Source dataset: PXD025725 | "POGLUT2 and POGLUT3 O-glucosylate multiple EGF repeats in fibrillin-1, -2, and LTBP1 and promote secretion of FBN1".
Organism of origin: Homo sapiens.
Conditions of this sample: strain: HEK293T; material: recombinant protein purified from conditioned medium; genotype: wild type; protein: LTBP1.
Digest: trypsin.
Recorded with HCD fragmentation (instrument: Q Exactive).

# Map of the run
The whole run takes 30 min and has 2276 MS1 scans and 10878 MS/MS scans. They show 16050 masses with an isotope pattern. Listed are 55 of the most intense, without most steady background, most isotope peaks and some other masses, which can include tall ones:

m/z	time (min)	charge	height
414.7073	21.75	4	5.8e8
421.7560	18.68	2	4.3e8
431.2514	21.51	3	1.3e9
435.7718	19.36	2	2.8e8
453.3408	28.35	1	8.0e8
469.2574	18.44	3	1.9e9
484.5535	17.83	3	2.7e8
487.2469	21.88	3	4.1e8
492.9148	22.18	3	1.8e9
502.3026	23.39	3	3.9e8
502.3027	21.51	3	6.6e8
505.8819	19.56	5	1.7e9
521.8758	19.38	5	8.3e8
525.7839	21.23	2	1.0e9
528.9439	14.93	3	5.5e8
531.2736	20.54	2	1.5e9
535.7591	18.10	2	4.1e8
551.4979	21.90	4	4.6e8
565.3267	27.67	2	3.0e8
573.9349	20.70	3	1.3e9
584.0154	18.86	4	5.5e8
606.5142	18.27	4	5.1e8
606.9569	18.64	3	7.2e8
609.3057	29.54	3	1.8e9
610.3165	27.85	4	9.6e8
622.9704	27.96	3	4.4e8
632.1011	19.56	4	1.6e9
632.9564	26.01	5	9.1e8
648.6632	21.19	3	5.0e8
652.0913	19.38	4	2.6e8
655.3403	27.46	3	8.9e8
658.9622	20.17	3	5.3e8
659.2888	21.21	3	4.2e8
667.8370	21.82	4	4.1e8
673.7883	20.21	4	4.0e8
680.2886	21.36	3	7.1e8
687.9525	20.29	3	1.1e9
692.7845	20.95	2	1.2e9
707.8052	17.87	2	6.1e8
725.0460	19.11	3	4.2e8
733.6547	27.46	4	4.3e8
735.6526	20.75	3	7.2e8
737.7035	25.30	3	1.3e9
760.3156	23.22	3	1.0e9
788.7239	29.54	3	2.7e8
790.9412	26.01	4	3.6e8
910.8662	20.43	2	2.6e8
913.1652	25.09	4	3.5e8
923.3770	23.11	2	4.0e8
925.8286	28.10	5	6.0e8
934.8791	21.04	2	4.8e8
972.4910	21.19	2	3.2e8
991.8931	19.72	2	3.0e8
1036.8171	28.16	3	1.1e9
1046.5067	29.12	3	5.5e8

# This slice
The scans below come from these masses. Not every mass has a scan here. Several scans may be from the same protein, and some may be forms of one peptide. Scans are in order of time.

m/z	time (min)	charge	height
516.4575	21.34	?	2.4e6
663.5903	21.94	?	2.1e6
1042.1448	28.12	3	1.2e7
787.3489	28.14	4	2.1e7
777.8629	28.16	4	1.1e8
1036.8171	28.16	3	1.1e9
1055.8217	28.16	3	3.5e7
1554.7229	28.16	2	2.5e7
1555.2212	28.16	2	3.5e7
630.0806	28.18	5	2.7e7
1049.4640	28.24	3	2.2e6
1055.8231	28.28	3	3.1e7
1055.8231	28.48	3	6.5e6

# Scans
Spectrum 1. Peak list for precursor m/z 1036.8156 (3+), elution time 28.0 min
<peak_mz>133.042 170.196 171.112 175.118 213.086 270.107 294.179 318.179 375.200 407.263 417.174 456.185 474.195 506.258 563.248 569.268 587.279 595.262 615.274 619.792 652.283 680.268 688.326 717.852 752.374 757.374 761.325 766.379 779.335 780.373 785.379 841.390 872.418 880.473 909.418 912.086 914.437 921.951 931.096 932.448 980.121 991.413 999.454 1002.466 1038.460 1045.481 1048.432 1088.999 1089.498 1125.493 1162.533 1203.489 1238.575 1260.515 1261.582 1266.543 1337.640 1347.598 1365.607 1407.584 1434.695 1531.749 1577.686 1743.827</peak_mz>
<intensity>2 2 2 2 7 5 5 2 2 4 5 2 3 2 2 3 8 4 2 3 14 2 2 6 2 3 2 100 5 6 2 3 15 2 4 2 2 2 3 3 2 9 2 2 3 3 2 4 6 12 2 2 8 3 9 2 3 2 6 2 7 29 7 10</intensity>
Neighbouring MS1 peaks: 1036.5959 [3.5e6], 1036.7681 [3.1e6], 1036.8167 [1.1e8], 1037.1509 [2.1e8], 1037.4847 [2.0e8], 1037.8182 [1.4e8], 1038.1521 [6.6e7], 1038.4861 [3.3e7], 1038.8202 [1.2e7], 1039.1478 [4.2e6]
Top candidate: IGFGPDPTFSSC(+57.02)VPDPPVISEEKGPC(+57.02)YR - high, 99%
Matched peaks: y1 (175.118), y4 (595.262), y5 (652.283), y6 (780.373), y7 (909.418), y8 (1038.460), y9 (1125.493), y9++ (563.248), y10 (1238.575), y10++ (619.792), y11 (1337.640), y12 (1434.695), y12++ (717.852), y13 (1531.749), y13++ (766.379), y15 (1743.827), y15++ (872.418), y16++ (921.951), y18++ (1045.481), y19++ (1088.999), y20++ (1162.533), y22++ (1261.582), y25+++ (931.096), b2 (171.112), b3 (318.179), b4 (375.200), b6 (587.279), b8 (785.379), b9 (932.448), b12 (1266.543), b13 (1365.607), b15 (1577.686), y13-H2O++ (757.374), b6-H2O (569.268), b9-H2O (914.437), b13-H2O (1347.598), internal PD (213.086), internal GPD (270.107), internal PPV (294.179), internal PPVI (407.263), internal FGPD (417.174), internal PDPPV (506.258), internal PTFSSC(+57.02) (680.268), imm(C(cam)) (133.042), y19++ 13C (1089.498)

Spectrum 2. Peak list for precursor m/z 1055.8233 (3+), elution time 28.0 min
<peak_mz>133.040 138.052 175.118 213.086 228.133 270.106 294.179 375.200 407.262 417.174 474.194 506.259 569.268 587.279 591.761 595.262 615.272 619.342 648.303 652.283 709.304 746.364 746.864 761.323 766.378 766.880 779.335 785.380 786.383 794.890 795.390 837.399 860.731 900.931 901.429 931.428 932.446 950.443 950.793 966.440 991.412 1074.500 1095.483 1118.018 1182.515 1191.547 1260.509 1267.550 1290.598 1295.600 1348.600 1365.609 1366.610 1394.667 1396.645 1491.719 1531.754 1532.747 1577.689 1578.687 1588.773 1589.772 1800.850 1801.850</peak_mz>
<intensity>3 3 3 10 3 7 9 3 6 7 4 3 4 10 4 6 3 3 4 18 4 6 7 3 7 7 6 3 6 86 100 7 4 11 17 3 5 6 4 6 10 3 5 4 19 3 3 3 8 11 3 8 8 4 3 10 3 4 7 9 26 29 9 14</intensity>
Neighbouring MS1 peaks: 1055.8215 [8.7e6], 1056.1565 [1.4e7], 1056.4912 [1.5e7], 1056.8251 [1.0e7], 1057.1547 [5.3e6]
Against scan 1, the neutral mass is about 57.02 Da heavier. Recurring here: scan 1's b6, b8, b9, b13, b15, y1, y4 and y5. Shifted by that mass, divided by the ion's charge: that scan's y6 to 837.399, y7 to 966.440, y8 to 1095.483, y9 to 1182.515, y9++ to 591.761.
Top candidate: IGFGPDPTFSSC(+57.02)VPDPPVISEEK(+57.02)GPC(+57.02)YR - medium, 70%
Matched peaks: y1 (175.118), y4 (595.262), y5 (652.283), y6 (837.399), y7 (966.440), y8 (1095.483), y9 (1182.515), y9++ (591.761), y10 (1295.600), y10++ (648.303), y11 (1394.667), y12 (1491.719), y12++ (746.364), y13 (1588.773), y13++ (794.890), y15 (1800.850), y15++ (900.931), b4 (375.200), b6 (587.279), b8 (785.380), b9 (932.446), b13 (1365.609), b15 (1577.689), y13-NH3++ (786.383), b6-H2O (569.268), internal PD (213.086), internal GPD (270.106), internal PPV (294.179), internal PPVI (407.262), internal FGPD (417.174), internal PDPPV (506.259), internal PDPPVI (619.342), y12++ 13C (746.864), y13++ 13C (795.390), y15++ 13C (901.429), b13 13C (1366.610), b15 13C (1578.687), y13 13C (1589.772), y15 13C (1801.850)

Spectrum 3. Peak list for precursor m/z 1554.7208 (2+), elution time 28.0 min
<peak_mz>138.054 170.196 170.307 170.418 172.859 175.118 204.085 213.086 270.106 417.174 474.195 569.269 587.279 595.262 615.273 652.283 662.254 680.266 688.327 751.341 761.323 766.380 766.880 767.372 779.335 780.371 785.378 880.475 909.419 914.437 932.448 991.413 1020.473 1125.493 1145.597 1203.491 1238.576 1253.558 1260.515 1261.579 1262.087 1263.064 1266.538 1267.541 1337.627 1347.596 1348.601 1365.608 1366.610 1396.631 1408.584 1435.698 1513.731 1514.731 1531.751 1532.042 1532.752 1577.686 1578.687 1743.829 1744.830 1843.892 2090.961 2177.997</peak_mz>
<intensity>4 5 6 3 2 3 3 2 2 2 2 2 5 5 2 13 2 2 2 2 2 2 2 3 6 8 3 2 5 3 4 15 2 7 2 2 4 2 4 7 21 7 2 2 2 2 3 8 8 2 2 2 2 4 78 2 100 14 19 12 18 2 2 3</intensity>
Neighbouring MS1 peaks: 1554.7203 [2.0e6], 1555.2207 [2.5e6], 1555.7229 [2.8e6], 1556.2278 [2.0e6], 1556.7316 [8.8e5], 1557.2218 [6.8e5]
Same neutral mass as scan 1, in a different charge state and at about the same time. Shared peaks include that scan's y5, y6, y7, y9, y10, y13, y15 and y22++.
Top candidate: IGFGPDPTFSSC(+57.02)VPDPPVISEEKGPC(+57.02)YR - high, 99%
Matched peaks: y1 (175.118), y4 (595.262), y5 (652.283), y6 (780.371), y7 (909.419), y9 (1125.493), y10 (1238.576), y13 (1531.751), y15 (1743.829), y22++ (1261.579), b6 (587.279), b8 (785.378), b9 (932.448), b12 (1266.538), b13 (1365.608), b15 (1577.686), y13-H2O (1513.731), y13-NH3 (1514.731), b6-H2O (569.269), b8-H2O (767.372), b9-H2O (914.437), b13-H2O (1347.596), internal PD (213.086), internal GPD (270.106), internal FGPD (417.174), internal PTFSSC(+57.02) (680.266), b12 13C (1267.541), b13-H2O 13C (1348.601), b13 13C (1366.610), y13 13C (1532.752), b15 13C (1578.687), y15 13C (1744.830)

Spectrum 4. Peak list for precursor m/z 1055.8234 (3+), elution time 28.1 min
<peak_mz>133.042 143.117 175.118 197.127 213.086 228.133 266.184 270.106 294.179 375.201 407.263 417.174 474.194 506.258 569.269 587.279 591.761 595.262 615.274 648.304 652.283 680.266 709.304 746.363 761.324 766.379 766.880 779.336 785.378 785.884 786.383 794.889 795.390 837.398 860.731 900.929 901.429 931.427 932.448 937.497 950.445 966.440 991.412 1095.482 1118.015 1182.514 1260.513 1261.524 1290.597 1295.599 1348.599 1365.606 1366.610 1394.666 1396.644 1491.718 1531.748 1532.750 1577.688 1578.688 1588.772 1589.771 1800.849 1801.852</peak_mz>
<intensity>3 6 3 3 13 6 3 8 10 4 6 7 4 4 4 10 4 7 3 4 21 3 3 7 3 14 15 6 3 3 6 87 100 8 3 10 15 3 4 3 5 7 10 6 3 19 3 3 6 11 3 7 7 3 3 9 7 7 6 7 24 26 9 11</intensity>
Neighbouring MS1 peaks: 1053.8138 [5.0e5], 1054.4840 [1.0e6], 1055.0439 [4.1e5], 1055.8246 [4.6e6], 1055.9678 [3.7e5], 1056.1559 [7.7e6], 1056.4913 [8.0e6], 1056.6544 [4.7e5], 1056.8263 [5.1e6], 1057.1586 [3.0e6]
Against scan 3, the neutral mass is about 57.02 Da heavier. Recurring here: that scan's b6, b8, b9, b13, b15, y1, y4 and y5. Moved by the same mass: that scan's y6 to 837.398, y7 to 966.440, y9 to 1182.514, y10 to 1295.599, y13 to 1588.772.
Top candidate: IGFGPDPTFSSC(+57.02)VPDPPVISEEK(+57.02)GPC(+57.02)YR - medium, 70%
Matched peaks: y1 (175.118), y4 (595.262), y5 (652.283), y6 (837.398), y7 (966.440), y8 (1095.482), y9 (1182.514), y9++ (591.761), y10 (1295.599), y10++ (648.304), y11 (1394.666), y12 (1491.718), y12++ (746.363), y13 (1588.772), y13++ (794.889), y15 (1800.849), y15++ (900.929), b4 (375.201), b6 (587.279), b8 (785.378), b9 (932.448), b13 (1365.606), b15 (1577.688), y13-H2O++ (785.884), y13-NH3++ (786.383), b6-H2O (569.269), a2 (143.117), internal VP (197.127), internal PD (213.086), internal GPD (270.106), internal PPV (294.179), internal PPVI (407.263), internal FGPD (417.174), internal PDPPV (506.258), internal PTFSSC(+57.02) (680.266), imm(C(cam)) (133.042), y13++ 13C (795.390), y15++ 13C (901.429), b13 13C (1366.610), b15 13C (1578.688), y13 13C (1589.771), y15 13C (1801.852)

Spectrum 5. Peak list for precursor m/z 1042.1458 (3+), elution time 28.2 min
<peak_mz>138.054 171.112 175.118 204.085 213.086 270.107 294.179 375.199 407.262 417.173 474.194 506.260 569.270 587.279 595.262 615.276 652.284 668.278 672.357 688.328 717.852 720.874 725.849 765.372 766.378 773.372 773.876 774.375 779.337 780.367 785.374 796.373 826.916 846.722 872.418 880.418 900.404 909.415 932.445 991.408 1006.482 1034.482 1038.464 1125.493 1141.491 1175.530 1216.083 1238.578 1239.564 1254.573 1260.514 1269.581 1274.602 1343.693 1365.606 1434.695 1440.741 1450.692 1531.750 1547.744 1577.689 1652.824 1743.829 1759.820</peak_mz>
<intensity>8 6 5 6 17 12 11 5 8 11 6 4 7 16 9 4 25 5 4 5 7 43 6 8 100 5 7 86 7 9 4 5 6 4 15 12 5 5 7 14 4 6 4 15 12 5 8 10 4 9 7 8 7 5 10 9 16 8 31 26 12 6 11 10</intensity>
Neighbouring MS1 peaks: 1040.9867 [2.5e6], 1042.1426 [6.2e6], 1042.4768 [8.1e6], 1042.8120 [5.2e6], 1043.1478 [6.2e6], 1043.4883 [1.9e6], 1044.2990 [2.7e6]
Top candidate: IGFGPDPTFSSC(+57.02)VPDP(+15.99)PVISEEKGPC(+57.02)YR - very low, 25%; alternatively IGFGPDPTFSSC(+57.02)VPDPP(+15.99)VISEEKGPC(+57.02)YR - very low, 25%; alternatively IGFGPDPTFSSC(+57.02)VP(+15.99)DPPVISEEKGPC(+57.02)YR - very low, 15%
Localization is not certain.
Matched peaks (top candidate): y1 (175.118), y4 (595.262), y5 (652.284), y7 (909.415), y8 (1038.464), y9 (1125.493), y10 (1238.578), y12 (1434.695), y12++ (717.852), y13 (1547.744), y13++ (774.375), y15 (1759.820), y15++ (880.418), y22++ (1269.581), b2 (171.112), b4 (375.199), b6 (587.279), b8 (785.374), b9 (932.445), b13 (1365.606), b15 (1577.689), y13-H2O++ (765.372), b6-H2O (569.270), internal PD (213.086), internal GPD (270.107), internal FGPD (417.173)

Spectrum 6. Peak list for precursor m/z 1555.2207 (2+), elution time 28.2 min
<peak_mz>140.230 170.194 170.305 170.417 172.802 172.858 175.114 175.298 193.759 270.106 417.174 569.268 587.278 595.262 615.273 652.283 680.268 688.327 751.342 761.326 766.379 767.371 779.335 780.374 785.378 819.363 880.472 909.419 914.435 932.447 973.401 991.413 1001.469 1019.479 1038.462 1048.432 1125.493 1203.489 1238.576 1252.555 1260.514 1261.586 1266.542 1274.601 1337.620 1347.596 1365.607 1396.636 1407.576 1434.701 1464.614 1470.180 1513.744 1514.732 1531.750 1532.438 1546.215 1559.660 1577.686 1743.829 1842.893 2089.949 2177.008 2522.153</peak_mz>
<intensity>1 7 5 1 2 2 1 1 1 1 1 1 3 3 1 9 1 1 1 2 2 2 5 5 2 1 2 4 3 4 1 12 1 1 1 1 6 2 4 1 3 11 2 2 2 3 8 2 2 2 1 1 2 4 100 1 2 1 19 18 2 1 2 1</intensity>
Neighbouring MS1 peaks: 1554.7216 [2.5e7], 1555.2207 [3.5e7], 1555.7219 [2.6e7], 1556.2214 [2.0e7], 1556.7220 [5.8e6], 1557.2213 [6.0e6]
Top candidate: IGFGPDPTFSSC(+57.02)VPDPPVISEEKGPC(+57.02)YR isolated at M+1 - high, 99%
Matched peaks: y4 (595.262), y5 (652.283), y6 (780.374), y7 (909.419), y8 (1038.462), y9 (1125.493), y10 (1238.576), y12 (1434.701), y13 (1531.750), y15 (1743.829), y16 (1842.893), y18 (2089.949), y22 (2522.153), y22++ (1261.586), b6 (587.278), b8 (785.378), b9 (932.447), b10 (1019.479), b12 (1266.542), b13 (1365.607), b15 (1577.686), y13-H2O (1513.744), y13-NH3 (1514.732), b6-H2O (569.268), b8-H2O (767.371), b9-H2O (914.435), b10-H2O (1001.469), b13-H2O (1347.596), a13 (1337.620), parent-NH3++ (1546.215), internal GPD (270.106), internal FGPD (417.174), internal PTFSSC(+57.02) (680.268)

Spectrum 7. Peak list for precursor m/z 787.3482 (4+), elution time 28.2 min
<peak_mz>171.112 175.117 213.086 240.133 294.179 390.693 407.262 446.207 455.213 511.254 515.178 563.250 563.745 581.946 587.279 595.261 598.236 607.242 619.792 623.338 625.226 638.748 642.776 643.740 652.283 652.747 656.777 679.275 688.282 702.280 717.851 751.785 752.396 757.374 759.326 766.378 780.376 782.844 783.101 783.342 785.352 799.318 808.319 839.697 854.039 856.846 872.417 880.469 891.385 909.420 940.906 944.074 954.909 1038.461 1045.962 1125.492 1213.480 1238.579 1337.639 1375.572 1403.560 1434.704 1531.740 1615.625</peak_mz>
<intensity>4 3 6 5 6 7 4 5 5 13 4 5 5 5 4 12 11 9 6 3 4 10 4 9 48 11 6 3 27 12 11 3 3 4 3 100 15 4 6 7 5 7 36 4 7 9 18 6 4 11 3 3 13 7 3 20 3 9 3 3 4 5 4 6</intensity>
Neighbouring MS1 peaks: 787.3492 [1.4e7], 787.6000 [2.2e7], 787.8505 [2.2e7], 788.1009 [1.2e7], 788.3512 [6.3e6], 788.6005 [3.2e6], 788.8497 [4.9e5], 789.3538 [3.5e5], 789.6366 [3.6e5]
Against scan 3, this peptide measures about 37.94 Da heavier. The peaks in common include that scan's y1, y4, y5, y6, y7, y9, y10 and y13. Moved by the same mass: scan 3's b6 to 625.226, b13 to 1403.560, b15 to 1615.625.
Top candidate: IGFGPDPTFSSC(+57.02)VPDPPVISEEKGPC(+57.02)YR with a calcium ion in place of two protons (+37.947 Da); the site is not settled - fairly high, 90%
Matched peaks: y1 (175.117), y4 (595.261), y5 (652.283), y6 (780.376), y6++ (390.693), y7 (909.420), y7++ (455.213), y8 (1038.461), y9 (1125.492), y9++ (563.250), y10 (1238.579), y10++ (619.792), y11 (1337.639), y12 (1434.704), y12++ (717.851), y13 (1531.740), y13++ (766.378), y13+++ (511.254), y15++ (872.417), y15+++ (581.946), b2 (171.112), b6 (625.226), b13 (1403.560), b15 (1615.625), y7-H2O++ (446.207), y13-H2O++ (757.374), parent-H2O++++ (782.844), internal PD (213.086), internal PPV (294.179), internal PPVI (407.262), internal PPVISE (623.338), parent-H2O++++ 13C (783.101)

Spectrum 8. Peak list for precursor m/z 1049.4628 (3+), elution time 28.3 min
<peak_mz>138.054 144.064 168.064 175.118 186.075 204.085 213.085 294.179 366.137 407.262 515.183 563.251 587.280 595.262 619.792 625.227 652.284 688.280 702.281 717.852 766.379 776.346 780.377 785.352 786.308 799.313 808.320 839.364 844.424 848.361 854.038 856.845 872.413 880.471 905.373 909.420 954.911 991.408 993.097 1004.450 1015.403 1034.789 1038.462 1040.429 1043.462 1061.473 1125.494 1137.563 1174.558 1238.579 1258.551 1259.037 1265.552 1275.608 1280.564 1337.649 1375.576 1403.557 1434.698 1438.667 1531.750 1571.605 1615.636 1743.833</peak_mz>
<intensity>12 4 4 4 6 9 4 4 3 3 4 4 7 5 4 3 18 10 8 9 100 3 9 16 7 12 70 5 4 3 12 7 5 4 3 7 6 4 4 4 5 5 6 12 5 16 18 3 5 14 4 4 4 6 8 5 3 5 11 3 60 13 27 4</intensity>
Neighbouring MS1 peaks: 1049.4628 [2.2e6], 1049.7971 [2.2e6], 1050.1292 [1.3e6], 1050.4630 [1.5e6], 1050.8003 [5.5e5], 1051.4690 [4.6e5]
Top candidate: IGFGPDPTFSSC(+57.02)VPDPPVISEEKGPC(+57.02)YR, carrying a calcium ion in place of two protons (+37.947 Da) at an undetermined site - low, 40%
Matched peaks: y1 (175.118), y4 (595.262), y5 (652.284), y6 (780.377), y7 (909.420), y8 (1038.462), y9 (1125.494), y9++ (563.251), y10 (1238.579), y10++ (619.792), y11 (1337.649), y12 (1434.698), y12++ (717.852), y13 (1531.750), y13++ (766.379), y15 (1743.833), y15++ (872.413), b6 (625.227), b13 (1403.557), b15 (1615.636), parent-H2O+++ (1043.462), internal PD (213.085), internal PPV (294.179), internal PPVI (407.262)

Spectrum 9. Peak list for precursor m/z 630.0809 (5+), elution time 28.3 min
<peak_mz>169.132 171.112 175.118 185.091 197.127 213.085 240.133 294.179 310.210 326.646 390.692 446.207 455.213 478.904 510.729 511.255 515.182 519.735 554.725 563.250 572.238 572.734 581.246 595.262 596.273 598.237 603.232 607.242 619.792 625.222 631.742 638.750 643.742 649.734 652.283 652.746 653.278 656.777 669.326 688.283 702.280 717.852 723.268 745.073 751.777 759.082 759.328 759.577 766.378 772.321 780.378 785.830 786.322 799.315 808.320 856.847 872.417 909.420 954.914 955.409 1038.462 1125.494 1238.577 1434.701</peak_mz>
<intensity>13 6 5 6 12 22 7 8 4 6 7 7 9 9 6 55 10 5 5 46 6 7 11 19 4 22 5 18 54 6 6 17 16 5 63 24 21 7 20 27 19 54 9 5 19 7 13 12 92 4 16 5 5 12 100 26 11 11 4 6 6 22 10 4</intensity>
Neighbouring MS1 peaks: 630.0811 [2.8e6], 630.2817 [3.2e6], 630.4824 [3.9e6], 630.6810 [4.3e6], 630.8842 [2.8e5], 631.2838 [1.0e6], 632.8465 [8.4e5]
Same neutral mass as scan 7, at another charge and at about the same time. Recurring here: that scan's y9++, y10, y10++, y12, y12++, y13++, y13+++ and y15++.
Top candidate: IGFGPDPTFSSC(+57.02)VPDPPVISEEKGPC(+57.02)YR with a calcium ion in place of two protons (+37.947 Da); the site is not settled - fairly high, 90%
Matched peaks: y1 (175.118), y4 (595.262), y5 (652.283), y5++ (326.646), y6 (780.378), y6++ (390.692), y7 (909.420), y7++ (455.213), y8 (1038.462), y8++ (519.735), y9 (1125.494), y9++ (563.250), y10 (1238.577), y10++ (619.792), y11++ (669.326), y12 (1434.701), y12++ (717.852), y12+++ (478.904), y13++ (766.378), y13+++ (511.255), y15++ (872.417), b2 (171.112), b6 (625.222), y7-H2O++ (446.207), y8-H2O++ (510.729), internal VP-CO (169.132), internal PD-CO (185.091), internal VP (197.127), internal PD (213.085), internal PPV (294.179), internal PVI (310.210)

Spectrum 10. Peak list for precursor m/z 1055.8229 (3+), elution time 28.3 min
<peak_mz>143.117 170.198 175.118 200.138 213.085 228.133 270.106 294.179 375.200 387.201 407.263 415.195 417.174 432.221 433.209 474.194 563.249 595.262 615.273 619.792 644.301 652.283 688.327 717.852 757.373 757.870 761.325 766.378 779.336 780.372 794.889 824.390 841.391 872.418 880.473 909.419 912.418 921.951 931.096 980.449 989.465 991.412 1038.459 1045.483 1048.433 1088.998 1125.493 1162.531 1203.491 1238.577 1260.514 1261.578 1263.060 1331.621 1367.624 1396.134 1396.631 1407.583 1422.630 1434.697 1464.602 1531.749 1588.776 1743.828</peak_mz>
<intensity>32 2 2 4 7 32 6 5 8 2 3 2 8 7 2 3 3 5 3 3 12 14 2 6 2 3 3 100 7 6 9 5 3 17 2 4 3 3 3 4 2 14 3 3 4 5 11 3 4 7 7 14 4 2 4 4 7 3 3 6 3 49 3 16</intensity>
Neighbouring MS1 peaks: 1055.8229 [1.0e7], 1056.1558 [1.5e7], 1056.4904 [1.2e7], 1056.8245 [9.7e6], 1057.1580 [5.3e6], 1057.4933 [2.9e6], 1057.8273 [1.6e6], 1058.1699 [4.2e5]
Relative to scan 3, this peptide measures about 57.02 Da heavier. Recurring here: that scan's y5, y6, y7, y9, y10, y13, y15 and y22++. Moved by the same mass: scan 3's b6 to 644.301, b9 to 989.465, b13 to 1422.630.
Top candidate: (+57.02)-IGFGPDPTFSSC(+57.02)VPDPPVISEEKGPC(+57.02)YR - medium, 70%
Matched peaks: y1 (175.118), y4 (595.262), y5 (652.283), y6 (780.372), y7 (909.419), y8 (1038.459), y9 (1125.493), y9++ (563.249), y10 (1238.577), y10++ (619.792), y12 (1434.697), y12++ (717.852), y13 (1531.749), y13++ (766.378), y15 (1743.828), y15++ (872.418), y16++ (921.951), y18++ (1045.483), y19++ (1088.998), y20++ (1162.531), y22++ (1261.578), y24++ (1367.624), y25++ (1396.134), y25+++ (931.096), b2 (228.133), b3 (375.200), b4 (432.221), b6 (644.301), b9 (989.465), b13 (1422.630), y13-H2O++ (757.373), y13-NH3++ (757.870), b8-H2O (824.390), a1 (143.117), a2 (200.138), internal PD (213.085), internal GPD (270.106), internal PPV (294.179), internal PPVI (407.263), internal FGPD (417.174), internal PTFS (433.209), y25++ 13C (1396.631)

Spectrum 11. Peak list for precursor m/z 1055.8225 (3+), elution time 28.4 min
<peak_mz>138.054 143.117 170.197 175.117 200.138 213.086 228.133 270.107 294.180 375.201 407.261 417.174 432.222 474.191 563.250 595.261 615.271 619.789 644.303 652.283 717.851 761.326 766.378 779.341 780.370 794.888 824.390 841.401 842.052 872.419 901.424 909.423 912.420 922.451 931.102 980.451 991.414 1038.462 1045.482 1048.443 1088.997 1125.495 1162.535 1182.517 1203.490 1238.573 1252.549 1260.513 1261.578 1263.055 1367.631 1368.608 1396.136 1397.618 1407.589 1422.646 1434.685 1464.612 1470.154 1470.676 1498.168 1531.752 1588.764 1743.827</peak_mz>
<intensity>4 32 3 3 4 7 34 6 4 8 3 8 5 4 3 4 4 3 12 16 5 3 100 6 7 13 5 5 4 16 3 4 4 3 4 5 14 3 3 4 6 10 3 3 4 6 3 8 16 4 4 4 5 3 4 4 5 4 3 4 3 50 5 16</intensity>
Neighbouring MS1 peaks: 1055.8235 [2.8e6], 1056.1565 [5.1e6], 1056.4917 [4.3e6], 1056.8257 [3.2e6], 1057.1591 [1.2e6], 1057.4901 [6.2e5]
Relative to scan 3, this peptide measures about 57.02 Da heavier. Shared peaks include that scan's y5, y6, y7, y9, y10, y13, y15 and y22++. Shifted by that mass: that scan's b6 to 644.303, b13 to 1422.646.
Top candidate: (+57.02)-IGFGPDPTFSSC(+57.02)VPDPPVISEEKGPC(+57.02)YR - fairly high, 85%
Matched peaks: y1 (175.117), y4 (595.261), y5 (652.283), y6 (780.370), y7 (909.423), y8 (1038.462), y9 (1125.495), y9++ (563.250), y10 (1238.573), y10++ (619.789), y12 (1434.685), y12++ (717.851), y13 (1531.752), y13++ (766.378), y15 (1743.827), y15++ (872.419), y18++ (1045.482), y19++ (1088.997), y20++ (1162.535), y22++ (1261.578), y24++ (1367.631), y25++ (1396.136), y27++ (1498.168), b2 (228.133), b3 (375.201), b4 (432.222), b6 (644.303), b13 (1422.646), b8-H2O (824.390), a1 (143.117), a2 (200.138), internal PD (213.086), internal GPD (270.107), internal PPV (294.180), internal PPVI (407.261), internal FGPD (417.174)

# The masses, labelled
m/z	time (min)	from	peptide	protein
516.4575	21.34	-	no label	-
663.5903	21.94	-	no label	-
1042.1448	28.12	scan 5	IGFGPDPTFSSC(+57.02)VPDP(+15.99)PVISEEKGPC(+57.02)YR (only a guess)	LTBP1, if the peptide is right
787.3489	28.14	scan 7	IGFGPDPTFSSC(+57.02)VPDPPVISEEKGPC(+57.02)YR, carrying a calcium ion in place of two protons (+37.947 Da) at an undetermined site	LTBP1
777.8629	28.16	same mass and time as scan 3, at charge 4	IGFGPDPTFSSC(+57.02)VPDPPVISEEKGPC(+57.02)YR	LTBP1
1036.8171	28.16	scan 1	IGFGPDPTFSSC(+57.02)VPDPPVISEEKGPC(+57.02)YR	LTBP1
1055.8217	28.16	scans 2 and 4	IGFGPDPTFSSC(+57.02)VPDPPVISEEK(+57.02)GPC(+57.02)YR (uncertain)	LTBP1, if the peptide is right
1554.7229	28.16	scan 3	IGFGPDPTFSSC(+57.02)VPDPPVISEEKGPC(+57.02)YR	LTBP1
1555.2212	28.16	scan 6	IGFGPDPTFSSC(+57.02)VPDPPVISEEKGPC(+57.02)YR isolated at M+1	LTBP1
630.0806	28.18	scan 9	IGFGPDPTFSSC(+57.02)VPDPPVISEEKGPC(+57.02)YR plus a calcium ion in place of two protons (+37.947 Da), site not determined	LTBP1
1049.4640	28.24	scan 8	IGFGPDPTFSSC(+57.02)VPDPPVISEEKGPC(+57.02)YR with a calcium ion in place of two protons (+37.947 Da) (unlocalised) (only a guess)	LTBP1, if the peptide is right
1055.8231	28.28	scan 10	(+57.02)-IGFGPDPTFSSC(+57.02)VPDPPVISEEKGPC(+57.02)YR (uncertain)	LTBP1, if the peptide is right
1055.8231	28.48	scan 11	(+57.02)-IGFGPDPTFSSC(+57.02)VPDPPVISEEKGPC(+57.02)YR	LTBP1